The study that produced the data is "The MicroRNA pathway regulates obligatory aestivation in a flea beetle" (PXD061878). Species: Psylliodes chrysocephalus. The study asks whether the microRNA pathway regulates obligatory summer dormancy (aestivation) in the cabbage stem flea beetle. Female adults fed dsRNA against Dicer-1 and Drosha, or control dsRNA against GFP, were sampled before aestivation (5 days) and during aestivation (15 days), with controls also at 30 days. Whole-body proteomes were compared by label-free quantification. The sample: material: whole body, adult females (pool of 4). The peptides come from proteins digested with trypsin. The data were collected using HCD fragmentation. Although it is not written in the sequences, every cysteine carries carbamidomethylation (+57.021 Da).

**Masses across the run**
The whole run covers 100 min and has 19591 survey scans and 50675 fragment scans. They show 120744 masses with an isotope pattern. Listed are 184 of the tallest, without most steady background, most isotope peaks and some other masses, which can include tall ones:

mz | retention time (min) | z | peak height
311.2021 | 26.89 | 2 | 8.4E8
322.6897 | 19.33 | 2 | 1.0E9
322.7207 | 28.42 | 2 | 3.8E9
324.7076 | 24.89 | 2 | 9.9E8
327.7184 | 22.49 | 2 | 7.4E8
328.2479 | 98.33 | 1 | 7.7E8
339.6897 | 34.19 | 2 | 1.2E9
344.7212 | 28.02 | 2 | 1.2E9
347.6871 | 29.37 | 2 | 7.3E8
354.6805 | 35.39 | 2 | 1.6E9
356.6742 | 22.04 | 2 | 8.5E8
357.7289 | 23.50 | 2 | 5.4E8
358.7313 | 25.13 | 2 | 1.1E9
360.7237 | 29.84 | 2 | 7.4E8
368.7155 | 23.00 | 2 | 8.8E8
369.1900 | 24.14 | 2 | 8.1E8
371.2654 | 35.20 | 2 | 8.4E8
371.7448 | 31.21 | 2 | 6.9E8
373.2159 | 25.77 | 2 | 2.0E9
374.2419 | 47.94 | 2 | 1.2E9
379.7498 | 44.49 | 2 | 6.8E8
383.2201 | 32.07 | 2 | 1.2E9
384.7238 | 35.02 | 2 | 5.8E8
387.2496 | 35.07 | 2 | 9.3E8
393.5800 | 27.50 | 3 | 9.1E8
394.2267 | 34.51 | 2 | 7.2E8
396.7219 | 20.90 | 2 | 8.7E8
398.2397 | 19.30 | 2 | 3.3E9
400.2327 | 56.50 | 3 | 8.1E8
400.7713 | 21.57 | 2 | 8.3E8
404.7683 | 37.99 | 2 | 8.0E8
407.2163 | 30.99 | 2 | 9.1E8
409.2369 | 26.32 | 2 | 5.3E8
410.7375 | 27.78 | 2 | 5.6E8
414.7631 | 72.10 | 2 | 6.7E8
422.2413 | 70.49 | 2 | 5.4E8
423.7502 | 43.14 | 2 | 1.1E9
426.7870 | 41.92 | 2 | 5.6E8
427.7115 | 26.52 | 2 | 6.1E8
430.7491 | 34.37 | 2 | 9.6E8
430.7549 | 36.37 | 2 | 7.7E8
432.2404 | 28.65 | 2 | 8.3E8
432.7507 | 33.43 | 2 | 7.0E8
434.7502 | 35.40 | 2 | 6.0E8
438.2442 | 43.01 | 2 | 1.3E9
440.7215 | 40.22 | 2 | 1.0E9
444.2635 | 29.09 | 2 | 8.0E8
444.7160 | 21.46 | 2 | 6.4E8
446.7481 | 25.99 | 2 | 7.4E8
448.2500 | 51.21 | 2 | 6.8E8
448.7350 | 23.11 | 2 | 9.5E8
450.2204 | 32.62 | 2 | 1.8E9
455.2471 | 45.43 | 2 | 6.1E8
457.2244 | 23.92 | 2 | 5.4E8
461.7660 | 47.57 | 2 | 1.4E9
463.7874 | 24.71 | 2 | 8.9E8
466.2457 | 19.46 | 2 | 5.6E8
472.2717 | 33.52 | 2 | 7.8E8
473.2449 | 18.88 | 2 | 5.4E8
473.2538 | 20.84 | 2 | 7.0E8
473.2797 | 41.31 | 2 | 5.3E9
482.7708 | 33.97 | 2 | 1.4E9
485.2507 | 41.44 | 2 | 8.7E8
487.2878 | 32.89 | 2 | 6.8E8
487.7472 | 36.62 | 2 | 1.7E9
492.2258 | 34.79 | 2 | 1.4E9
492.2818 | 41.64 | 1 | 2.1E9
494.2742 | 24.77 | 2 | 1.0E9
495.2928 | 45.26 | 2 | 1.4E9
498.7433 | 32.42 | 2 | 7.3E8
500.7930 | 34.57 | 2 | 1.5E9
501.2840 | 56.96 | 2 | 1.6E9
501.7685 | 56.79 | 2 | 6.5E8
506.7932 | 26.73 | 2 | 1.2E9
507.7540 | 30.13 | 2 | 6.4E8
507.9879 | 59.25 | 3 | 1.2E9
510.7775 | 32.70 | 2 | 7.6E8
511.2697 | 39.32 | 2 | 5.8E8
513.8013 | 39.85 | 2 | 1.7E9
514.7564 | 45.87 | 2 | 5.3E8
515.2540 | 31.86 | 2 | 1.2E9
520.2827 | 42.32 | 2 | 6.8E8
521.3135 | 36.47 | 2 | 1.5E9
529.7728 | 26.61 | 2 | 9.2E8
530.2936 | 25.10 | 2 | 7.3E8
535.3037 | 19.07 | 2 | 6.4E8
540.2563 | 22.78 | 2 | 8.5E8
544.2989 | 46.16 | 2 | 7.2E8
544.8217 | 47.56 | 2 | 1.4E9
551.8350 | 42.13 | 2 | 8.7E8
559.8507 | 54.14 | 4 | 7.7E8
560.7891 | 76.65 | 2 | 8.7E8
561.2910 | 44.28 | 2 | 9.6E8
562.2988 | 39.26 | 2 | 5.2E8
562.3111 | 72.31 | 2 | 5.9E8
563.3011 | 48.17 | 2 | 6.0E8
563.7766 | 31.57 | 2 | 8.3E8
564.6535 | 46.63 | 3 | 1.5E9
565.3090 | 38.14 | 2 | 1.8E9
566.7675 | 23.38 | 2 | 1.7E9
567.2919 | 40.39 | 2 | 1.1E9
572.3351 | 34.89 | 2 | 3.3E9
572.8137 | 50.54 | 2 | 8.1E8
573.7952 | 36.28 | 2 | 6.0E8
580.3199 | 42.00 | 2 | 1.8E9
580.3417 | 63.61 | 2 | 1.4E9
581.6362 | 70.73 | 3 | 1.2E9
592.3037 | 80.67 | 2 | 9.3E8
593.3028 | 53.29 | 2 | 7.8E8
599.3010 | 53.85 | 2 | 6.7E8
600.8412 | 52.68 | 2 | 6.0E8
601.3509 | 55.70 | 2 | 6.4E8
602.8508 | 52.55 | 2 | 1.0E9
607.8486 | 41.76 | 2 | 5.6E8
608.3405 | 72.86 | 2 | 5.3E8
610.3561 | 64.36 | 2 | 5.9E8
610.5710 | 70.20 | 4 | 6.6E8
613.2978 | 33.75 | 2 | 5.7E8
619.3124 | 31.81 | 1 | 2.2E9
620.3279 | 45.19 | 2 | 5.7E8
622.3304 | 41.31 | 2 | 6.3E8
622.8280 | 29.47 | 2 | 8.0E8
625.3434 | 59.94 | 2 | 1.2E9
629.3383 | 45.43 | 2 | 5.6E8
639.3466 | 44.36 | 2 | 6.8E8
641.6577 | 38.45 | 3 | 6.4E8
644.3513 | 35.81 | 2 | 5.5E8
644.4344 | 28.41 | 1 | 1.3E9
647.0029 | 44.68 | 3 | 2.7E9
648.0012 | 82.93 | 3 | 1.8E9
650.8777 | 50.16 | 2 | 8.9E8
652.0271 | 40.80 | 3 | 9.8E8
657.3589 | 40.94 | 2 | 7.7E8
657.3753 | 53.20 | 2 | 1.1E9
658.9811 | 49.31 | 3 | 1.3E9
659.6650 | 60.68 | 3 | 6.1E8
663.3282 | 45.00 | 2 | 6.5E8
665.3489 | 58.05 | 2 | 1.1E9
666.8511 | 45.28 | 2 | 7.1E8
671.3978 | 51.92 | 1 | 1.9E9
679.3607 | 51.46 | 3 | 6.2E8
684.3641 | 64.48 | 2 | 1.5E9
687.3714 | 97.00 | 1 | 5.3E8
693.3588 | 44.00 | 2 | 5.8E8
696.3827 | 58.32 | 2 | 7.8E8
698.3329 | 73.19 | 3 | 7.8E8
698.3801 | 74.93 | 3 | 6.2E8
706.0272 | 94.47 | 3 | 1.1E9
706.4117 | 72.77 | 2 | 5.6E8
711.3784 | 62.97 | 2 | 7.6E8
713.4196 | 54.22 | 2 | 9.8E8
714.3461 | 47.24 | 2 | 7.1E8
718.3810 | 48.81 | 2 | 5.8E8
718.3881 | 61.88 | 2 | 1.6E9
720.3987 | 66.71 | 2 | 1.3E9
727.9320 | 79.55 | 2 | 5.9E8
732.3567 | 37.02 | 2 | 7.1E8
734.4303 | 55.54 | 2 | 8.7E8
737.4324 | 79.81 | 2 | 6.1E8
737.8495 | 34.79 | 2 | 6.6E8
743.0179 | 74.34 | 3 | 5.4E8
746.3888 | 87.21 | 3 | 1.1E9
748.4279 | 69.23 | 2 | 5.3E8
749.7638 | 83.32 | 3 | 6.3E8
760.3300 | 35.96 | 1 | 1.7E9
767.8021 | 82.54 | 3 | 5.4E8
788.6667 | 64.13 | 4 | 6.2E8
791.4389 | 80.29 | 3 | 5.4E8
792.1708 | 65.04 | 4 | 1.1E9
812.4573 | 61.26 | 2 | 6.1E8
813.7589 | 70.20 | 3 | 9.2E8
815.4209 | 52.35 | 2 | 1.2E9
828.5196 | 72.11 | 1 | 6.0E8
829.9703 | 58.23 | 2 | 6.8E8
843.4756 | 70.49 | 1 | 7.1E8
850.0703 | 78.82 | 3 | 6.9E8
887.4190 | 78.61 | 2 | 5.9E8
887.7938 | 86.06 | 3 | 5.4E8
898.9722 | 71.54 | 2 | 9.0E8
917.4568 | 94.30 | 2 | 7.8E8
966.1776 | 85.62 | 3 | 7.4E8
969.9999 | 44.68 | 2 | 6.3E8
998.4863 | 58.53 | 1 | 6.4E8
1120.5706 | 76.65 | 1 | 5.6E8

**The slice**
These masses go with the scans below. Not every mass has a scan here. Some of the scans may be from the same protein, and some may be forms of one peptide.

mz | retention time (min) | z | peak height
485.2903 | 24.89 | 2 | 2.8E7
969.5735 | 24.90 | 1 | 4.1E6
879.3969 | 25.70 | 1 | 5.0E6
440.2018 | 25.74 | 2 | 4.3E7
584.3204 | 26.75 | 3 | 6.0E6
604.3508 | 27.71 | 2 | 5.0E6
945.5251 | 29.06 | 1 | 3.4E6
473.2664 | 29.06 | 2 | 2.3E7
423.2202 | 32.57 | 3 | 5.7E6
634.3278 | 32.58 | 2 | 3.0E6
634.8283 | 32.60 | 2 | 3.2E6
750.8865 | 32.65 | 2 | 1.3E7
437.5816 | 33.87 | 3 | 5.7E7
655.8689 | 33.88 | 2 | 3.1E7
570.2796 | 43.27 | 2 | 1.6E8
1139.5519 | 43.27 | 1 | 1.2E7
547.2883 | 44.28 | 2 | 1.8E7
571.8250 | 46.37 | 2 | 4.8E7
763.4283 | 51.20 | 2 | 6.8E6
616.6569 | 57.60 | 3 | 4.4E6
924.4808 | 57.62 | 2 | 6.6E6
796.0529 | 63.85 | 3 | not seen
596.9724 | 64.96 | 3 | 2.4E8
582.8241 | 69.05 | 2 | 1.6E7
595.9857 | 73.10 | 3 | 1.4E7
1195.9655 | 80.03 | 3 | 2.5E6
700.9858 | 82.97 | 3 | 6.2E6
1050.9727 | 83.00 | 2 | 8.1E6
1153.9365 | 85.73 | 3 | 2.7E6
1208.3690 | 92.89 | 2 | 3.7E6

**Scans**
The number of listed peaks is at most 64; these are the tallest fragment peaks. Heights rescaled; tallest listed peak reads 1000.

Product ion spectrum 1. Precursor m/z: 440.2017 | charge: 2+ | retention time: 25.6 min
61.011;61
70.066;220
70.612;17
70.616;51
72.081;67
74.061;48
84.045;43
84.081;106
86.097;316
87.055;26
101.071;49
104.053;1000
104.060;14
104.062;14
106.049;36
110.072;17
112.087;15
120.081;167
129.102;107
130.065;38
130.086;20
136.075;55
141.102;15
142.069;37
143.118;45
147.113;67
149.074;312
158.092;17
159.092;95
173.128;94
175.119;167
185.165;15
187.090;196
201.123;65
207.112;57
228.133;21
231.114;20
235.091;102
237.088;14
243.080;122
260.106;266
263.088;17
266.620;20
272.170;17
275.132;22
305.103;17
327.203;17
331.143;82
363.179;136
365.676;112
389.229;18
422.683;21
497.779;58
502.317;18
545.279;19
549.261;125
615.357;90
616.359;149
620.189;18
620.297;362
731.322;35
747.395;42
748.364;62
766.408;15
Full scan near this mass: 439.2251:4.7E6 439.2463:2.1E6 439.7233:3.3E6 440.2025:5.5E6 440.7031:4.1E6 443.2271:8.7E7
Annotation:
175.12: y1
363.18: y3
549.26: y4
275.13: y4(2+)
620.30: y5
748.36: y6
260.11: b2
331.14: b3
158.09: y1-NH3
266.62: y4-NH3(2+)
731.32: y6-NH3
243.08: b2-NH3
84.05: imm(Q-NH3)
101.07: imm(Q)
104.05: imm(M)
112.09: imm(R-NH3)
159.09: imm(W)
Call: MQAWGMR - firm
Protein: D-3-phosphoglycerate dehydrogenase (PSYICH_LOCUS5887, A0A9P0CTQ6)

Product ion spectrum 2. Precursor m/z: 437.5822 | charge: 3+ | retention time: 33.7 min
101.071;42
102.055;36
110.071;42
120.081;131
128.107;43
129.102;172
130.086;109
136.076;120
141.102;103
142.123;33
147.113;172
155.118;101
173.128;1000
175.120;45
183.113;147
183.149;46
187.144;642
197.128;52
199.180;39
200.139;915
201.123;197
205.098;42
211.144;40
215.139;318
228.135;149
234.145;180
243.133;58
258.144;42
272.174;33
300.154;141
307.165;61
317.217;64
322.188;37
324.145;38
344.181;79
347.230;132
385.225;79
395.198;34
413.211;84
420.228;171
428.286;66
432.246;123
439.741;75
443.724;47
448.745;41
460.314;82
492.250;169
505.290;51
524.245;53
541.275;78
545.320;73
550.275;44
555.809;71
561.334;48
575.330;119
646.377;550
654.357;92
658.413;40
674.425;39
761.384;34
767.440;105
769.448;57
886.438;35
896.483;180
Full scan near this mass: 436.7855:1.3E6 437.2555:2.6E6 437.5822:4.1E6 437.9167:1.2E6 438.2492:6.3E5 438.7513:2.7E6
Annotation:
147.11: y1
413.21: y3
541.28: y4
654.36: y5
767.44: y6
896.48: y7
448.75: y7(2+)
505.29: y8(2+)
555.81: y9(2+)
201.12: b2
129.10: y1-H2O
130.09: y1-NH3
258.14: y2-H2O
524.25: y4-NH3
439.74: y7-H2O(2+)
183.11: b2-H2O
173.13: a2
344.18: int. TLE
101.07: imm(Q)
102.06: imm(E)
110.07: imm(H)
Call: SITLELIQHEK - firm
Protein: D-3-phosphoglycerate dehydrogenase (PSYICH_LOCUS5887, A0A9P0CTQ6)

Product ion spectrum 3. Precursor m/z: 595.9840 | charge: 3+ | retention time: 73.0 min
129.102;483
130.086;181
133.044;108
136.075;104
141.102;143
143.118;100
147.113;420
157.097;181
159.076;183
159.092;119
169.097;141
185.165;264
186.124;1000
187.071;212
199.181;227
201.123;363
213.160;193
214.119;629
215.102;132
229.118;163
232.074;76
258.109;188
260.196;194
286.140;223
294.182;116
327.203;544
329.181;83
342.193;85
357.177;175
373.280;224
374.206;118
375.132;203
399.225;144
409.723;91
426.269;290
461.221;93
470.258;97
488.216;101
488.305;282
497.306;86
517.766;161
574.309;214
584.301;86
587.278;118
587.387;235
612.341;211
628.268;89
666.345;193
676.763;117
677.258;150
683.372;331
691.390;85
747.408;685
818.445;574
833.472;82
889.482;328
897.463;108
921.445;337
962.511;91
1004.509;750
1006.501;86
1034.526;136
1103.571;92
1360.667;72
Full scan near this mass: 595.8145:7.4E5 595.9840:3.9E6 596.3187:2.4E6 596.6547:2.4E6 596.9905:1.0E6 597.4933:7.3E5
Annotation:
147.11: y1
260.20: y2
373.28: y3
488.31: y4
587.39: y5
747.41: y6
374.21: y6(2+)
818.45: y7
409.72: y7(2+)
889.48: y8
1004.51: y9
1103.57: y10
1360.67: y13
214.12: b2
327.20: b3
426.27: b4
497.31: b5
612.34: b6
683.37: b7
897.46: b9
129.10: y1-H2O
130.09: y1-NH3
666.35: b7-NH3
186.12: a2
159.08: int. AD-CO
185.17: int. VL-CO
187.07: int. AD
201.12: int. DL-CO
213.16: int. VL
215.10: int. VD
229.12: int. DL
232.07: int. AC
258.11: int. ADA
286.14: int. VAD
357.18: int. VADA
375.13: int. CVD
399.23: int. LVAD
488.22: int. CVDL
133.04: imm(C(cam))
Call: NVLVADAVDAACVDLLK - firm
Protein: D-3-phosphoglycerate dehydrogenase (PSYICH_LOCUS5887, A0A9P0CTQ6)

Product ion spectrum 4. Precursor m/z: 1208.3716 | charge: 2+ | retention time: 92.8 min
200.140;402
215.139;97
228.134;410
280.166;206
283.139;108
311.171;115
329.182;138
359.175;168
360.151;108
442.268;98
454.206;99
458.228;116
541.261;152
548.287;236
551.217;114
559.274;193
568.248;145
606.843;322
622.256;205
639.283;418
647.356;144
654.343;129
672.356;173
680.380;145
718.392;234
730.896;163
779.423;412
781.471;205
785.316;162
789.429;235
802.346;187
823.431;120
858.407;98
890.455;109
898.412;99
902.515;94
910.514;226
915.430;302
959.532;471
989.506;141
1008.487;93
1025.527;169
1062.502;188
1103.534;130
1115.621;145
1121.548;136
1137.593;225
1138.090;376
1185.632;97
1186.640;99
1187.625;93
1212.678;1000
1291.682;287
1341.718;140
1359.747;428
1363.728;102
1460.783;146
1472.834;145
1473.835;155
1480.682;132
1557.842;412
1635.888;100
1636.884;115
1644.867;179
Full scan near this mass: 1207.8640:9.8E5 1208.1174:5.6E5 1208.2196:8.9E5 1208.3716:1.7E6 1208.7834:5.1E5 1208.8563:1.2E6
Annotation: no ion series assigned
Call: unassigned

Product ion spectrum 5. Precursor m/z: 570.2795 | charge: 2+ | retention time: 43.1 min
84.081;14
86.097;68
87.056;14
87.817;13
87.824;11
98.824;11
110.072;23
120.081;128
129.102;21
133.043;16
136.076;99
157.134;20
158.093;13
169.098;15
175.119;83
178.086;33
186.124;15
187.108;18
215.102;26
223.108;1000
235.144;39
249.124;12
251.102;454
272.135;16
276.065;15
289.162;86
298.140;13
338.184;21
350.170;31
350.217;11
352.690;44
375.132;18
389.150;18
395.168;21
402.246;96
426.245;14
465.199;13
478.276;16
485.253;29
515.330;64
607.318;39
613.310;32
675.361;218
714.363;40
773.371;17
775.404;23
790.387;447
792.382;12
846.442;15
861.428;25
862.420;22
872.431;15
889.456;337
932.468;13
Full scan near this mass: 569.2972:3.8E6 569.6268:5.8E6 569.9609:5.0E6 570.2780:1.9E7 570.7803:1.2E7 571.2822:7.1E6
Annotation:
175.12: y1
289.16: y2
402.25: y3
515.33: y4
675.36: y5
338.18: y5(2+)
790.39: y6
889.46: y7
251.10: b2
350.17: b3
465.20: b4
158.09: y1-NH3
272.14: y2-NH3
872.43: y7-NH3
223.11: a2
187.11: int. VD-CO
215.10: int. VD
276.07: int. DC
375.13: int. VDC
389.15: int. DCL
86.10: imm(L/I)
87.06: imm(N)
133.04: imm(C(cam))
136.08: imm(Y)
Call: SYVDCLLNR - firm
Protein: Uncharacterized protein (PSYICH_LOCUS5190, A0A9P0CS76)
Likely also present: IVHGAEPAAFTQYFR, 3+, precursor 569.63. Ions: b3 350.22, b5 478.28, y3 485.25, b6 607.32, y4 613.31, b8 775.40, b9 846.44, y6 861.43, y7 932.47

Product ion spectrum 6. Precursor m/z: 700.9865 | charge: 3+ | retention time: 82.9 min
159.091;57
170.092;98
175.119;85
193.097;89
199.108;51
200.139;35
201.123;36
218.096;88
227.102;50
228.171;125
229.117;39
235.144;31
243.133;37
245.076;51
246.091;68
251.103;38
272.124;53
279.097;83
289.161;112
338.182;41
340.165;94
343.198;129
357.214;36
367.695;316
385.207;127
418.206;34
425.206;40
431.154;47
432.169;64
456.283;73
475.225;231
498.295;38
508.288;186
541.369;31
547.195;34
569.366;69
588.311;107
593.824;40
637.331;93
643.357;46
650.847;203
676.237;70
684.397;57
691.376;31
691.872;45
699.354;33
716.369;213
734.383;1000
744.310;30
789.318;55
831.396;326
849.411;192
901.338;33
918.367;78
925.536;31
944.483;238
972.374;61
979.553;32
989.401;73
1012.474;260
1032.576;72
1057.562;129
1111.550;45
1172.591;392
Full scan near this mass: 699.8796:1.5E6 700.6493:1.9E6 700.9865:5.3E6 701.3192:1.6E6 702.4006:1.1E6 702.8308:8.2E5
Annotation:
175.12: y1
338.18: y2
508.29: y4
637.33: y5
734.38: y6
367.70: y6(2+)
849.41: y7
425.21: y7(2+)
1012.47: y8
1111.55: y9
246.09: b2
432.17: b3
547.20: b4
676.24: b5
789.32: b6
918.37: b7
989.40: b8
716.37: y6-H2O
831.40: y7-H2O
901.34: b7-NH3
972.37: b8-NH3
218.10: a2
199.11: int. PE-CO
227.10: int. PE
243.13: int. EL
245.08: int. DE
251.10: int. YD-CO
279.10: int. YD
431.15: int. WDE
159.09: imm(W)
Call: NMWDELEAVYDPEGIYR as its M+1 isotope - firm
Protein: Uncharacterized protein (PSYICH_LOCUS5190, A0A9P0CS76)

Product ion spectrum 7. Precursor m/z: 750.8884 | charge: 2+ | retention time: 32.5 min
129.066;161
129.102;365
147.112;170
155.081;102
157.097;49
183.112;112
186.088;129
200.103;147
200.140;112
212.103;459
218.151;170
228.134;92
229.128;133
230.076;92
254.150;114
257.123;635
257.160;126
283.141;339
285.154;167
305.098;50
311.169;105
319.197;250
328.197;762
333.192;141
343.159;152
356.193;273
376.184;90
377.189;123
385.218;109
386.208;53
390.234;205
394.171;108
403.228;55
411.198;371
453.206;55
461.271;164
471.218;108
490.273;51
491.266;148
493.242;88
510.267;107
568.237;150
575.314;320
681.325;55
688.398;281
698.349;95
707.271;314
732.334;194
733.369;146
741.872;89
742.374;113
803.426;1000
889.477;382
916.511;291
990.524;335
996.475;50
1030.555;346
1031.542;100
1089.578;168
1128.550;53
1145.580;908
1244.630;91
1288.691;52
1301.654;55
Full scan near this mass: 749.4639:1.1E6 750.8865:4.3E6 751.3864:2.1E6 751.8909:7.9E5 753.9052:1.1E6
Annotation:
147.11: y1
218.15: y2
319.20: y3
390.23: y4
461.27: y5
575.31: y6
688.40: y7
803.43: y8
916.51: y9
1030.56: y10
1145.58: y11
1301.65: y13
129.07: b2
200.10: b3
257.12: b4
356.19: b5
471.22: b6
698.35: b8
129.10: y1-H2O
200.14: y2-H2O
1128.55: y11-NH3
453.21: b6-H2O
568.24: b7-NH3
681.33: b8-NH3
229.13: a4
328.20: a5
741.87: precursor-H2O(2+)
742.37: precursor-NH3(2+)
157.10: int. GV
186.09: int. NA
228.13: int. NI
230.08: int. DN
285.15: int. GAGV
343.16: int. DNI
Call: AGAGVDNIDINAATAK - firm
Protein: D-3-phosphoglycerate dehydrogenase (PSYICH_LOCUS5887, A0A9P0CTQ6)

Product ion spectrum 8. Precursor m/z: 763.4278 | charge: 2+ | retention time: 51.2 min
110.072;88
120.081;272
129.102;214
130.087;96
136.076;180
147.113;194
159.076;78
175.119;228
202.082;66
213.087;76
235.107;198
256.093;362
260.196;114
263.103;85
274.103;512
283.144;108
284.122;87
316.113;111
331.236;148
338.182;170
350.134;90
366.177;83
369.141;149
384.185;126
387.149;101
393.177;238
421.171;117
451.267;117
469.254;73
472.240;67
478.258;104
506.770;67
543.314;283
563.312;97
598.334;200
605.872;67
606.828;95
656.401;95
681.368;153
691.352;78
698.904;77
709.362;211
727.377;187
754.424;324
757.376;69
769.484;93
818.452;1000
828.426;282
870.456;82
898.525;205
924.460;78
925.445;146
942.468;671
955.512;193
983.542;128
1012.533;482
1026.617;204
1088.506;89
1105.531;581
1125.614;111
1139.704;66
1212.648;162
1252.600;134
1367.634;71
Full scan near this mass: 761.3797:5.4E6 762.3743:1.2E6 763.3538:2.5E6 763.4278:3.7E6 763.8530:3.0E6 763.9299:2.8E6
Annotation:
147.11: y1
260.20: y2
331.24: y3
543.31: y5
656.40: y6
769.48: y7
898.53: y8
1026.62: y9
1139.70: y10
605.87: y11(2+)
698.90: y13(2+)
316.11: b3
387.15: b4
757.38: b7
870.46: b8
983.54: b9
129.10: y1-H2O
130.09: y1-NH3
369.14: b4-H2O
681.37: b13-H2O(2+)
159.08: a2
754.42: precursor-H2O(2+)
284.12: int. PDA
Call: EGEALKEILPDALK - firm
Protein: Uncharacterized protein (PSYICH_LOCUS5190, A0A9P0CS76)
Likely also present: ASDFYNTEFIYR, 2+, precursor 763.35. Ions: y1 175.12, b3 274.10, y2 338.18, b4 421.17, y3 451.27, y4 598.33, y5 727.38, y6 828.43, y7 942.47, y8 1105.53, y9 1252.60, y10 1367.63

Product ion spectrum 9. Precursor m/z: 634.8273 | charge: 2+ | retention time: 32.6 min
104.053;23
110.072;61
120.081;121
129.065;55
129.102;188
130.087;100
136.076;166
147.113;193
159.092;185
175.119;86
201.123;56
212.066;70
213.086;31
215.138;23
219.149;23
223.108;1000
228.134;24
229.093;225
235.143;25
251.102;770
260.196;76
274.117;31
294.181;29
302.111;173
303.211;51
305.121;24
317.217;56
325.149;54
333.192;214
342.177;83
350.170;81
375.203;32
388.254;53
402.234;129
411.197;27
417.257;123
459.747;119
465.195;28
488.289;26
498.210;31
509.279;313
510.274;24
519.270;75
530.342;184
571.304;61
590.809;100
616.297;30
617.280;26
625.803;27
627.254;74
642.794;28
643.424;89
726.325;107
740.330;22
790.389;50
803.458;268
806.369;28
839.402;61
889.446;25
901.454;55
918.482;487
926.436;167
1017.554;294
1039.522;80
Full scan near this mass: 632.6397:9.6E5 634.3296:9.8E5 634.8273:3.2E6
Annotation:
147.11: y1
303.21: y2
417.26: y3
530.34: y4
643.42: y5
803.46: y6
402.23: y6(2+)
918.48: y7
459.75: y7(2+)
1017.55: y8
509.28: y8(2+)
590.81: y9(2+)
251.10: b2
350.17: b3
465.20: b4
129.10: y1-H2O
130.09: y1-NH3
901.45: y7-NH3
223.11: a2
625.80: precursor-NH3(2+)
228.13: int. LN
136.08: imm(Y)
Call: SYVDCLLNRK as its M+1 isotope - firm
Protein: Uncharacterized protein (PSYICH_LOCUS5190, A0A9P0CS76)

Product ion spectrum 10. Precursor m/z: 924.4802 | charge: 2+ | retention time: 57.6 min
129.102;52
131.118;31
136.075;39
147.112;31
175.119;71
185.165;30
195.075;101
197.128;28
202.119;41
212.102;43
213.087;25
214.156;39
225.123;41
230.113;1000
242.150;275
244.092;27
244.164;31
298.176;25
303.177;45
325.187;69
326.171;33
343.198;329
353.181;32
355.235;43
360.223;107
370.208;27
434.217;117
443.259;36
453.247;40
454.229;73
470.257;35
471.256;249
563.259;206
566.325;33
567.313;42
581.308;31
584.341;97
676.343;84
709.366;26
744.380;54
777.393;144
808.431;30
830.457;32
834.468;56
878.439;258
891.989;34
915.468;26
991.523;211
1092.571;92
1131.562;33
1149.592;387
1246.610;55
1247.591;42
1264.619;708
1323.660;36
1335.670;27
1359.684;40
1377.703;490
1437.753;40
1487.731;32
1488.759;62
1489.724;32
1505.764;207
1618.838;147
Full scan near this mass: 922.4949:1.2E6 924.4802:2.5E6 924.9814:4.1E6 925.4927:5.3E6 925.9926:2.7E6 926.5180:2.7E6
Annotation:
175.12: y1
303.18: y2
434.22: y3
563.26: y4
676.34: y5
777.39: y6
878.44: y7
991.52: y8
1092.57: y9
1149.59: y10
1264.62: y11
1377.70: y12
1505.76: y13
1618.84: y14
230.11: b2
343.20: b3
471.26: b4
584.34: b5
1246.61: y11-H2O
1247.59: y11-NH3
1359.68: y12-H2O
744.38: y13-H2O(2+)
212.10: b2-H2O
213.09: b2-NH3
325.19: b3-H2O
326.17: b3-NH3
453.25: b4-H2O
454.23: b4-NH3
566.33: b5-H2O
567.31: b5-NH3
202.12: a2
443.26: a4
915.47: precursor-H2O(2+)
214.16: int. QL-CO
242.15: int. QL
355.24: int. LQI
370.21: int. QLQ
470.26: int. LQID
Call: TQLQIDGTLTTIEMQR - firm
Protein: Charged multivesicular body protein 4b (PSYICH_LOCUS11995, A0A9P0D8J9)

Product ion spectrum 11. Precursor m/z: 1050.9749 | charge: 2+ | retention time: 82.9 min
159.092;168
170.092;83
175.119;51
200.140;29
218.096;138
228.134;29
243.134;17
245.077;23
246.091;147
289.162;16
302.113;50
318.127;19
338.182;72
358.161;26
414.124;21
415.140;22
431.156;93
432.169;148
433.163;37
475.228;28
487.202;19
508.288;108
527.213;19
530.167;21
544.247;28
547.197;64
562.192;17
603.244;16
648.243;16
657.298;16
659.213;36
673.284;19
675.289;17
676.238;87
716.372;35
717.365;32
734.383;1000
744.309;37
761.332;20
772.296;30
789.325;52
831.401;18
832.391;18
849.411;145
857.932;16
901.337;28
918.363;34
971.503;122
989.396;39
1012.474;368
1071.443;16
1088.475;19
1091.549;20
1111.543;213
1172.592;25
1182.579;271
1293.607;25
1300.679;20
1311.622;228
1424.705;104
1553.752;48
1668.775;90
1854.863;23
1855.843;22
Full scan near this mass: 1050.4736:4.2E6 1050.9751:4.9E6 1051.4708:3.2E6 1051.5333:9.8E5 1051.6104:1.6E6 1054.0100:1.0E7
Annotation:
175.12: y1
338.18: y2
508.29: y4
734.38: y6
849.41: y7
1012.47: y8
1111.54: y9
1182.58: y10
1311.62: y11
1424.71: y12
1553.75: y13
1668.78: y14
1854.86: y15
246.09: b2
432.17: b3
547.20: b4
676.24: b5
789.33: b6
918.36: b7
989.40: b8
1088.48: b9
716.37: y6-H2O
831.40: y7-H2O
832.39: y7-NH3
1293.61: y11-H2O
415.14: b3-NH3
530.17: b4-NH3
659.21: b5-NH3
772.30: b6-NH3
901.34: b7-NH3
1071.44: b9-NH3
218.10: a2
648.24: a5
761.33: a6
243.13: int. EL
245.08: int. DE
302.11: int. WD
318.13: int. MW
358.16: int. DEL
431.16: int. WDE
487.20: int. DELE
159.09: imm(W)
Call: NMWDELEAVYDPEGIYR as its M+1 isotope - firm
Protein: Uncharacterized protein (PSYICH_LOCUS5190, A0A9P0CS76)

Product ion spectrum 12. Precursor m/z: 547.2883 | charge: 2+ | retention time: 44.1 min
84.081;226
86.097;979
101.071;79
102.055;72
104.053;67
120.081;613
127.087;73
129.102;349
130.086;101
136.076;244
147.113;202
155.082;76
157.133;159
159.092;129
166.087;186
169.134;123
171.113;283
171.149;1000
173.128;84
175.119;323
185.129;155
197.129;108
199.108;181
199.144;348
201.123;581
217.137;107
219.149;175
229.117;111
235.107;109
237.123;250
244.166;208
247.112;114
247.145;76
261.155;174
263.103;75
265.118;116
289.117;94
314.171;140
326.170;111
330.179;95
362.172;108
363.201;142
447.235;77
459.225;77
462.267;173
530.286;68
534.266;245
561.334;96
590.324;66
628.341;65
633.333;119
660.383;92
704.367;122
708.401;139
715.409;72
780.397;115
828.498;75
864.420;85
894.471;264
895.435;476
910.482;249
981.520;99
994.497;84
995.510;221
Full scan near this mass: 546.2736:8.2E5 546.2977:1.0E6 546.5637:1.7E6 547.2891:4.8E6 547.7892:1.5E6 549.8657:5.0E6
Annotation:
147.11: y1
261.16: y2
447.24: y3
534.27: y4
633.33: y5
780.40: y6
895.44: y7
994.50: y8
199.14: b2
314.17: b3
129.10: y1-H2O
130.09: y1-NH3
171.15: a2
362.17: int. VDF
84.08: imm(K-NH3)
120.08: imm(F)
159.09: imm(W)
Call: VVDFVSWNK - firm
Protein: C-type lectin domain-containing protein (PSYICH_LOCUS13217, A0A9P0D2A9)

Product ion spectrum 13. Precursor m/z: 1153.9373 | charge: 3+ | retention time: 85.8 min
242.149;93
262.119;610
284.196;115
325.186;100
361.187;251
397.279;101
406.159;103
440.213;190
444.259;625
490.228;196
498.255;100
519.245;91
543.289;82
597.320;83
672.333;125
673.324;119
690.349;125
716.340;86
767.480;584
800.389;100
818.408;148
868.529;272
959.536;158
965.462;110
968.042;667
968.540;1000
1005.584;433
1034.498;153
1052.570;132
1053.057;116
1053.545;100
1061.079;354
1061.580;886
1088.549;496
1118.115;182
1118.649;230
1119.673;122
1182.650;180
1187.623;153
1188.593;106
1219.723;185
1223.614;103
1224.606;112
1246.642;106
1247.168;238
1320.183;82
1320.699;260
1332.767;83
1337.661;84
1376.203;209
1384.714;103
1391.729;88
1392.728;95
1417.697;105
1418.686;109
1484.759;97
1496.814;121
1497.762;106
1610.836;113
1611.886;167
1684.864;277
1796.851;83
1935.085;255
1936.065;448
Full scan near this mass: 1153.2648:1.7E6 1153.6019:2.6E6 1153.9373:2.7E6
Annotation:
444.26: y4
767.48: y7
868.53: y8
1005.58: y9
1118.65: y10
1219.72: y11
1936.07: y17
968.54: y17(2+)
1061.58: y18(2+)
1118.12: y19(2+)
1182.65: y20(2+)
1247.17: y21(2+)
1320.70: y22(2+)
1384.71: y23(2+)
1484.76: y25(2+)
262.12: b2
361.19: b3
490.23: b4
690.35: b6
818.41: b7
965.46: b8
959.54: y17-H2O(2+)
1052.57: y18-H2O(2+)
1053.06: y18-NH3(2+)
1376.20: y23-NH3(2+)
672.33: b6-H2O
673.32: b6-NH3
800.39: b7-H2O
1337.66: b22-NH3(2+)
242.15: int. LQ
406.16: int. FEE
519.25: int. FEEI
Call: FNVESLQFEEIWPQ[Deamidated]VDYLTIHTPLIPATR as its M+2 isotope - good
Protein: D-3-phosphoglycerate dehydrogenase (PSYICH_LOCUS5887, A0A9P0CTQ6)

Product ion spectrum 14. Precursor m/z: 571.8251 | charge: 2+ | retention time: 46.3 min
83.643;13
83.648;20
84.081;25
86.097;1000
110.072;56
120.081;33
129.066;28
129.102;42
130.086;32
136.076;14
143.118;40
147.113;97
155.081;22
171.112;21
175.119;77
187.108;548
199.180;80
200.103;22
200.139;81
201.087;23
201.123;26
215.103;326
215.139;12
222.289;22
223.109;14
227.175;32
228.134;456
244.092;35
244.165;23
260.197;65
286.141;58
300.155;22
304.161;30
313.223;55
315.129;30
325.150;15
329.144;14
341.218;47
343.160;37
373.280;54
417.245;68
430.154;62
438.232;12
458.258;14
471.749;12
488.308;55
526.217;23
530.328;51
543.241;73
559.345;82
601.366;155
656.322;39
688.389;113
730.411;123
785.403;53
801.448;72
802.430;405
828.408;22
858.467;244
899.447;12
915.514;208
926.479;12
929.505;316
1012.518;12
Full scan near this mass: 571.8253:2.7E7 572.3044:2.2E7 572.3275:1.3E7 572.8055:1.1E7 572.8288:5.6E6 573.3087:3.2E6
Annotation:
147.11: y1
260.20: y2
373.28: y3
488.31: y4
559.35: y5
688.39: y6
802.43: y7
915.51: y8
458.26: y8(2+)
228.13: b3
341.22: b4
129.10: y1-H2O
130.09: y1-NH3
785.40: y7-NH3
438.23: b5-NH3
200.14: a3
313.22: a4
143.12: int. GI-CO
171.11: int. GI
199.18: int. II-CO
201.09: int. EA
227.18: int. II
244.09: int. NE
300.16: int. ADL
315.13: int. NEA
430.15: int. NEAD
84.08: imm(K-NH3)
86.10: imm(L/I)
Call: GGIINEADLLK - firm
Protein: D-3-phosphoglycerate dehydrogenase (PSYICH_LOCUS5887, A0A9P0CTQ6)

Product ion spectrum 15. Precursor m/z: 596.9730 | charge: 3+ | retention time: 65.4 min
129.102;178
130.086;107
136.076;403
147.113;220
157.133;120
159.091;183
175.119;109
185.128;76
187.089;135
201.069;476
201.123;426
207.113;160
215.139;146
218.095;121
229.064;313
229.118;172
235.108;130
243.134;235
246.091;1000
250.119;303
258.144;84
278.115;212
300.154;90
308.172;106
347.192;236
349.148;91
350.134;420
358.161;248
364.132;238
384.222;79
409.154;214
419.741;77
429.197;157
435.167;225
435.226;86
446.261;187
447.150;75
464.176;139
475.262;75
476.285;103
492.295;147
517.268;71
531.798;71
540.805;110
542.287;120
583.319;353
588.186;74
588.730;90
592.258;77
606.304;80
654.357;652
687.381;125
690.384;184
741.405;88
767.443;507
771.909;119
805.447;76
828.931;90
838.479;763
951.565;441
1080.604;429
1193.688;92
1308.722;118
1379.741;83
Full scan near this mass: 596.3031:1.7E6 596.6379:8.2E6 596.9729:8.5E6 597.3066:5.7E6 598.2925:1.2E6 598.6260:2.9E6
Annotation: no ion series assigned
Call: no confident match

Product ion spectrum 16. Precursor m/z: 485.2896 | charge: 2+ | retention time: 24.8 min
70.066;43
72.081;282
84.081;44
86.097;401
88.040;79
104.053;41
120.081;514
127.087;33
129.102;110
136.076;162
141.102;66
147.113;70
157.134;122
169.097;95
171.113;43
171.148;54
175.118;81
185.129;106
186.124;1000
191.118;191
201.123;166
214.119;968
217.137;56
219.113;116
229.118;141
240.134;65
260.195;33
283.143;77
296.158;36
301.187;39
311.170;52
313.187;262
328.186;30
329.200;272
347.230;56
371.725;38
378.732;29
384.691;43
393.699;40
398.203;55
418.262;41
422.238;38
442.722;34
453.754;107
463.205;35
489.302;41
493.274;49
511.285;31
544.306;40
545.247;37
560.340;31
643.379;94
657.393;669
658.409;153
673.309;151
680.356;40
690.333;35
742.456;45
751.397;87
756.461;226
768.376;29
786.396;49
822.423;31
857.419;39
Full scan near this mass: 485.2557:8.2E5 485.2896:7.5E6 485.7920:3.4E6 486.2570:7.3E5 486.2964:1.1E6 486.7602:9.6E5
Annotation:
147.11: y1
260.20: y2
347.23: y3
418.26: y4
489.30: y5
560.34: y6
657.39: y7
329.20: y7(2+)
756.46: y8
378.73: y8(2+)
214.12: b2
313.19: b3
129.10: y1-H2O
296.16: b3-NH3
186.12: a2
141.10: int. PA-CO
169.10: int. PA
201.12: int. SL
240.13: int. PAA
311.17: int. PAAA
398.20: int. PAAAS
511.29: int. PAAASL
70.07: imm(P)
72.08: imm(V)
84.08: imm(K-NH3)
86.10: imm(L/I)
Call: NVVPAAASLK - firm
Protein: D-3-phosphoglycerate dehydrogenase (PSYICH_LOCUS5887, A0A9P0CTQ6)

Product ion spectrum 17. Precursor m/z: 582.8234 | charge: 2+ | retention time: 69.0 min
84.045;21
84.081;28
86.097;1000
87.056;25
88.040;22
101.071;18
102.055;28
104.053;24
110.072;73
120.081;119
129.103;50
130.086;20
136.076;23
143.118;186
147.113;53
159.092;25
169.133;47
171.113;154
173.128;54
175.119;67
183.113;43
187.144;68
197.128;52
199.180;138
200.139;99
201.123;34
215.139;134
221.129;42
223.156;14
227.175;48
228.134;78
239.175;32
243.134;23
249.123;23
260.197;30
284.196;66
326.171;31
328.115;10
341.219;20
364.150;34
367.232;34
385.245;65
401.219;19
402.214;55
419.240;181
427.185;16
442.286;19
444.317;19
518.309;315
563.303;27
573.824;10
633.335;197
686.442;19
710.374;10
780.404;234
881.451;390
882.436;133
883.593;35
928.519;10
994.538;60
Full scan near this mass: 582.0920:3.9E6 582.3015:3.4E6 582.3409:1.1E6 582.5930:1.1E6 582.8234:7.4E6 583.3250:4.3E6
Annotation:
175.12: y1
419.24: y3
518.31: y4
633.34: y5
780.40: y6
881.45: y7
994.54: y8
171.11: b2
284.20: b3
385.25: b4
402.21: y3-NH3
367.23: b4-H2O
143.12: a2
573.82: precursor-H2O(2+)
169.13: int. VP-CO
187.14: int. IT-CO
197.13: int. VP
199.18: int. LI-CO
215.14: int. IT
221.13: int. TF-CO
227.18: int. LI
249.12: int. TF
364.15: int. TFD
86.10: imm(L/I)
88.04: imm(D)
120.08: imm(F)
Call: GLITFDVPFR - firm
Protein: Small ribosomal subunit protein mS40 (PSYICH_LOCUS9215, A0A9P0CVL4)

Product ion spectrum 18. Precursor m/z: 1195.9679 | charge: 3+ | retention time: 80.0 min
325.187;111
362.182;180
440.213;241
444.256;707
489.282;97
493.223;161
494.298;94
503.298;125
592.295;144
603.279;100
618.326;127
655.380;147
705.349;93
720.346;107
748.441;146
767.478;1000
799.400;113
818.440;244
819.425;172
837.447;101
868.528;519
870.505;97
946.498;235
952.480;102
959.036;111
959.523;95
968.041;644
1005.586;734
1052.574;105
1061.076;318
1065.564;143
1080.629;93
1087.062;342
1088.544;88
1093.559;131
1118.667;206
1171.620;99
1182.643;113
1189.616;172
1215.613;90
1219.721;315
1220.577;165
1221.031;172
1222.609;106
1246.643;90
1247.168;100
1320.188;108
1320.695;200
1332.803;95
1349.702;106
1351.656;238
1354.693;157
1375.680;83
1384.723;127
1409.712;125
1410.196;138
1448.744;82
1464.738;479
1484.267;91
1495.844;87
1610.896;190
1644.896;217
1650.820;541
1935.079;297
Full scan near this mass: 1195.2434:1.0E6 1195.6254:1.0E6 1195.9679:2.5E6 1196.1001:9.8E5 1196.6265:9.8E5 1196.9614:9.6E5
Annotation:
444.26: y4
767.48: y7
868.53: y8
1005.59: y9
503.30: y9(2+)
1118.67: y10
1219.72: y11
1332.80: y12
1495.84: y13
748.44: y13(2+)
1610.90: y14
1935.08: y17
968.04: y17(2+)
1061.08: y18(2+)
1320.19: y22(2+)
1484.27: y25(2+)
489.28: b4
618.33: b5
705.35: b6
818.44: b7
946.50: b8
1093.56: b9
1222.61: b10
1351.66: b11
1464.74: b12
1650.82: b13
1409.71: b23(2+)
494.30: y9-H2O(2+)
959.04: y17-H2O(2+)
959.52: y17-NH3(2+)
1052.57: y18-NH3(2+)
1189.62: precursor-H2O(3+)
325.19: int. PQV
440.21: int. PQVD
603.28: int. PQVDY
1320.70: y22(2+) M+1
Call: KFNVESLQFEEIWPQVDYLTIHTPLIPATR as its M+1 isotope - firm
Protein: D-3-phosphoglycerate dehydrogenase (PSYICH_LOCUS5887, A0A9P0CTQ6)

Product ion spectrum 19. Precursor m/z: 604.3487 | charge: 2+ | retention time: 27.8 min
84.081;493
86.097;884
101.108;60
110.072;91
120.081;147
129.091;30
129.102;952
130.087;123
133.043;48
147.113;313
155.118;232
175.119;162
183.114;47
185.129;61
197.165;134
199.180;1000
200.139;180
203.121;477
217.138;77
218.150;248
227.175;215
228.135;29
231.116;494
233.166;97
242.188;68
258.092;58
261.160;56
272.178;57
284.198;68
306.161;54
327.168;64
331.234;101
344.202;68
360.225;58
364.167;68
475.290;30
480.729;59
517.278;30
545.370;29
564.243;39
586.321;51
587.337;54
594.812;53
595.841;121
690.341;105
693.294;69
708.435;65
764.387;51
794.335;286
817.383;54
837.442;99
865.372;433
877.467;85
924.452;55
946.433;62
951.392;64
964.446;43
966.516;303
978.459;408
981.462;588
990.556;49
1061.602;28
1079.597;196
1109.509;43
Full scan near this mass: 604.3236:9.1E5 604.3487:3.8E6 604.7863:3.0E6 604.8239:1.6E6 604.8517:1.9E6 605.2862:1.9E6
Annotation:
147.11: y1
218.15: y2
331.23: y3
545.37: y5
708.44: y6
966.52: y8
1079.60: y9
242.19: b2
764.39: b6
877.47: b7
990.56: b8
1061.60: b9
129.10: y1-H2O
130.09: y1-NH3
200.14: y2-H2O
101.11: a1
595.84: precursor-NH3(2+)
84.08: imm(K-NH3)
86.10: imm(L/I)
Call: KIEEYTLLAK - firm
Protein: Charged multivesicular body protein 4b (PSYICH_LOCUS11995, A0A9P0D8J9)
Likely also present: VMIATEEEMR, 2+, precursor 604.79. Ions: y1 175.12, b2 231.12, y2 306.16, b3 344.20, y4 564.24, y5 693.29, y6 794.34, y7 865.37, y8 978.46

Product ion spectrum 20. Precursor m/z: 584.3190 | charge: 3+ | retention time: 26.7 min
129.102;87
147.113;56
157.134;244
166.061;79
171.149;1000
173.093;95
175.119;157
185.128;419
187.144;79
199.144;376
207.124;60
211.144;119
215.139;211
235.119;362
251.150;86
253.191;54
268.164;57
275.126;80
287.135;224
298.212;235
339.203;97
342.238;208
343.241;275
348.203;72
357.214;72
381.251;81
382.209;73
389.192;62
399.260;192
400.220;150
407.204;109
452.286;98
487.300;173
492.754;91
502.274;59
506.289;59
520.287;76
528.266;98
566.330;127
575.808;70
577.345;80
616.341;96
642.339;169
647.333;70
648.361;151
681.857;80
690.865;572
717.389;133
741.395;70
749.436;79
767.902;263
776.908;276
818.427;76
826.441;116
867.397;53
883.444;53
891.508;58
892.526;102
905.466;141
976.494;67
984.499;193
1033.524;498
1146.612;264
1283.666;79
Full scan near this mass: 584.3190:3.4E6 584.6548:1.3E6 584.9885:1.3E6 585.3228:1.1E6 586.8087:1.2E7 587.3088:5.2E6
Annotation:
175.12: y1
487.30: y4
616.34: y5
717.39: y6
905.47: y8
1033.52: y10
1146.61: y11
1283.67: y12
642.34: y12(2+)
690.87: y13(2+)
741.40: y14(2+)
776.91: y15(2+)
826.44: y16(2+)
199.14: b2
681.86: y13-H2O(2+)
767.90: y15-H2O(2+)
171.15: a2
173.09: int. AT
207.12: int. PH-CO
235.12: int. PH
251.15: int. HL
348.20: int. PHL
407.20: int. ATPH
Call: VVATPHLGASTTEAQIR - firm
Protein: D-3-phosphoglycerate dehydrogenase (PSYICH_LOCUS5887, A0A9P0CTQ6)

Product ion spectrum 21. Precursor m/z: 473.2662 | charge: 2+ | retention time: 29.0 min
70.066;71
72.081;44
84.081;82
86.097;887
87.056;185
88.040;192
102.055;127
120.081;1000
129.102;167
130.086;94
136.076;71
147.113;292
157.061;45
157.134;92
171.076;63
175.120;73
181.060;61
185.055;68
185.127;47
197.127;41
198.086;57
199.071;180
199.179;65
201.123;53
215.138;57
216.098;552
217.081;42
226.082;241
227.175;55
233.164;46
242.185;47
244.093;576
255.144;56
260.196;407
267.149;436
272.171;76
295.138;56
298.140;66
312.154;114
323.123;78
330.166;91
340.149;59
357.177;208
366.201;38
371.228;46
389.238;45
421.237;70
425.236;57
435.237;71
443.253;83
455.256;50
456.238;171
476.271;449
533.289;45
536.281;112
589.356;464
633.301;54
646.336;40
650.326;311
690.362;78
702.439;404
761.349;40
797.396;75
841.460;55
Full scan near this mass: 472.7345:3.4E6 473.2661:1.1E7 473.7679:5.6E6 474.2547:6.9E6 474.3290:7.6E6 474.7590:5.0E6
Annotation:
147.11: y1
260.20: y2
389.24: y3
476.27: y4
589.36: y5
702.44: y6
244.09: b2
357.18: b3
129.10: y1-H2O
130.09: y1-NH3
242.19: y2-H2O
371.23: y3-H2O
226.08: b2-H2O
340.15: b3-NH3
87.06: a1
216.10: a2
199.07: int. SE-H2O
199.18: int. LI-CO
201.12: int. IS
217.08: int. SE
227.18: int. LI
312.15: int. ISE-H2O
330.17: int. ISE
443.25: int. ELIS
84.08: imm(K-NH3)
86.10: imm(L/I)
102.06: imm(E)
Call: NELISEIK - firm
Protein: D-3-phosphoglycerate dehydrogenase (PSYICH_LOCUS5887, A0A9P0CTQ6)

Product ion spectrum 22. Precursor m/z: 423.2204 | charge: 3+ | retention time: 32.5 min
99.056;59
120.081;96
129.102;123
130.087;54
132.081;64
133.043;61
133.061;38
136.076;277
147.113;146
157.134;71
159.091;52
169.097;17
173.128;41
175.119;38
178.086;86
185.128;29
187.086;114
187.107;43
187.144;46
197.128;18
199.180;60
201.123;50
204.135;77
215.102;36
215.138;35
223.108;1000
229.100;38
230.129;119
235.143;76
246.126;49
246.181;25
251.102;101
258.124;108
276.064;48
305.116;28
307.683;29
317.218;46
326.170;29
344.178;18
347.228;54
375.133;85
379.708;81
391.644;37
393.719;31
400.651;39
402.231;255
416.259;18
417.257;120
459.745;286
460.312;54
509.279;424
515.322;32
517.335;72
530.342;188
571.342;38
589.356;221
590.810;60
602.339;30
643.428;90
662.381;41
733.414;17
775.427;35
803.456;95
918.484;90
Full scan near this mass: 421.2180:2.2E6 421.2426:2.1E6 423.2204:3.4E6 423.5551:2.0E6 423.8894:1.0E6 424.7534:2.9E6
Relative to scan 5, this peptide measures about 128.09 Da heavier. The peaks in common include that scan's b2. Shifted by that mass, divided by the ion's charge: scan 5's y2 to 417.26 (y3 here), y3 to 530.34 (y4 here), y4 to 643.43 (y5 here), y5 to 803.46 (y6 here), y5(2+) to 402.23 (y6(2+) here).
Annotation:
147.11: y1
417.26: y3
530.34: y4
643.43: y5
803.46: y6
402.23: y6(2+)
918.48: y7
459.75: y7(2+)
509.28: y8(2+)
590.81: y9(2+)
251.10: b2
129.10: y1-H2O
130.09: y1-NH3
393.72: y6-NH3(2+)
223.11: a2
187.11: int. VD-CO
215.10: int. VD
276.06: int. DC
375.13: int. VDC
133.04: imm(C(cam))
136.08: imm(Y)
Call: SYVDCLLNRK - firm
Protein: Uncharacterized protein (PSYICH_LOCUS5190, A0A9P0CS76)

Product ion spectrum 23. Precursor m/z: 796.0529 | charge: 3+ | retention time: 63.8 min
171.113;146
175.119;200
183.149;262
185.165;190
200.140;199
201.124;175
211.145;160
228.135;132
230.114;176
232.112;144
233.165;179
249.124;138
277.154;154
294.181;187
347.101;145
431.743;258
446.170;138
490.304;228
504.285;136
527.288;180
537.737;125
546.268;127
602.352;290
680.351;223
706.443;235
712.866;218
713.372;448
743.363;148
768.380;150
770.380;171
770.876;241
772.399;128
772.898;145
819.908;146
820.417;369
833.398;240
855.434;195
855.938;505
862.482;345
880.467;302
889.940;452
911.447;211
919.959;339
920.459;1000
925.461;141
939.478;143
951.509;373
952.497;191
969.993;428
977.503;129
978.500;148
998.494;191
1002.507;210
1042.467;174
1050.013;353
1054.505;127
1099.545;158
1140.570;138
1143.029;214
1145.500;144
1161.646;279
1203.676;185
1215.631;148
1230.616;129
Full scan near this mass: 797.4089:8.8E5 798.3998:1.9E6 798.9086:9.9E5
Annotation:
862.48: y7
431.74: y7(2+)
977.50: y8
1140.57: y9
537.74: b8(2+)
1145.50: b9
768.38: y13-NH3(2+)
889.94: y15-H2O(2+)
978.50: y8 M+1
Call: RNMWDELEAVYDPEGIYRK as its M+2 isotope - tentative
Protein: Uncharacterized protein (PSYICH_LOCUS5190, A0A9P0CS76), if the peptide is right

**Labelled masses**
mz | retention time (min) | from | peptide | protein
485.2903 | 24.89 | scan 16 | NVVPAAASLK | D-3-phosphoglycerate dehydrogenase (A0A9P0CTQ6)
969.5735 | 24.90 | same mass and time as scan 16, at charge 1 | NVVPAAASLK | D-3-phosphoglycerate dehydrogenase (A0A9P0CTQ6)
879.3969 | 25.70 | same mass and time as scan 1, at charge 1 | MQAWGMR | D-3-phosphoglycerate dehydrogenase (A0A9P0CTQ6)
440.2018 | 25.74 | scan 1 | MQAWGMR | D-3-phosphoglycerate dehydrogenase (A0A9P0CTQ6)
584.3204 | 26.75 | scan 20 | VVATPHLGASTTEAQIR | D-3-phosphoglycerate dehydrogenase (A0A9P0CTQ6)
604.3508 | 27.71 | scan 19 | KIEEYTLLAK | Charged multivesicular body protein 4b (A0A9P0D8J9)
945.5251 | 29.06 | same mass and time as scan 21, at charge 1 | NELISEIK | D-3-phosphoglycerate dehydrogenase (A0A9P0CTQ6)
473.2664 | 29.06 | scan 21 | NELISEIK | D-3-phosphoglycerate dehydrogenase (A0A9P0CTQ6)
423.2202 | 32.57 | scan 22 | SYVDCLLNRK | Uncharacterized protein (A0A9P0CS76)
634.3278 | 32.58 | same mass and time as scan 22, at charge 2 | SYVDCLLNRK | Uncharacterized protein (A0A9P0CS76)
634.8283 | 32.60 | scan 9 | SYVDCLLNRK as its M+1 isotope | Uncharacterized protein (A0A9P0CS76)
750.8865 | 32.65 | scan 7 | AGAGVDNIDINAATAK | D-3-phosphoglycerate dehydrogenase (A0A9P0CTQ6)
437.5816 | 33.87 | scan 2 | SITLELIQHEK | D-3-phosphoglycerate dehydrogenase (A0A9P0CTQ6)
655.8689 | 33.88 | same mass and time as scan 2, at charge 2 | SITLELIQHEK | D-3-phosphoglycerate dehydrogenase (A0A9P0CTQ6)
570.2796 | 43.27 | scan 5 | SYVDCLLNR | Uncharacterized protein (A0A9P0CS76)
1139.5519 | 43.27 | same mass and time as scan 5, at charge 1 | SYVDCLLNR | Uncharacterized protein (A0A9P0CS76)
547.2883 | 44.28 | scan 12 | VVDFVSWNK | C-type lectin domain-containing protein (A0A9P0D2A9)
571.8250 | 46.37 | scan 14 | GGIINEADLLK | D-3-phosphoglycerate dehydrogenase (A0A9P0CTQ6)
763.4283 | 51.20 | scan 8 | EGEALKEILPDALK | Uncharacterized protein (A0A9P0CS76)
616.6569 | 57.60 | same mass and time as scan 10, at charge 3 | TQLQIDGTLTTIEMQR | Charged multivesicular body protein 4b (A0A9P0D8J9)
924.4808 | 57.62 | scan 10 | TQLQIDGTLTTIEMQR | Charged multivesicular body protein 4b (A0A9P0D8J9)
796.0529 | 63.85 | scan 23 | RNMWDELEAVYDPEGIYRK as its M+2 isotope (uncertain) | Uncharacterized protein (A0A9P0CS76), if the peptide is right
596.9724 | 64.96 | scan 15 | unknown | -
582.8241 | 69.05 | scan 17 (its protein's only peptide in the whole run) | GLITFDVPFR | Small ribosomal subunit protein mS40 (A0A9P0CVL4) (rests on one peptide)
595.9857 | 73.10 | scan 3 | NVLVADAVDAACVDLLK | D-3-phosphoglycerate dehydrogenase (A0A9P0CTQ6)
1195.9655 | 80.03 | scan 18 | KFNVESLQFEEIWPQVDYLTIHTPLIPATR as its M+1 isotope | D-3-phosphoglycerate dehydrogenase (A0A9P0CTQ6)
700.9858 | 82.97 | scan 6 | NMWDELEAVYDPEGIYR as its M+1 isotope | Uncharacterized protein (A0A9P0CS76)
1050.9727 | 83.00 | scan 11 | NMWDELEAVYDPEGIYR as its M+1 isotope | Uncharacterized protein (A0A9P0CS76)
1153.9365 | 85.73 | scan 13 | FNVESLQFEEIWPQ[Deamidated]VDYLTIHTPLIPATR as its M+2 isotope | D-3-phosphoglycerate dehydrogenase (A0A9P0CTQ6)
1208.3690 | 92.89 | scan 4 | unknown | -

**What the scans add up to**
- Scans 1, 2, 3, 7, 13, 14, 16, 18, 20 and 21: 10 peptides of D-3-phosphoglycerate dehydrogenase (PSYICH_LOCUS5887, A0A9P0CTQ6). These scans cover residues 5-21, 36-43, 73-88, 117-126, 161-167, 182-211, 234-244 and 267-294 of its 330 residues.
- Scans 5, 6, 8, 9, 11 and 22: 4 peptides of Uncharacterized protein (PSYICH_LOCUS5190, A0A9P0CS76). These scans cover residues 46-55, 60-73 and 100-116 of its 130 residues. Scan 23 may belong here too.
- Scans 10 and 19: 2 peptides of Charged multivesicular body protein 4b (PSYICH_LOCUS11995, A0A9P0D8J9). These scans cover residues 43-52 and 75-90 of its 221 residues.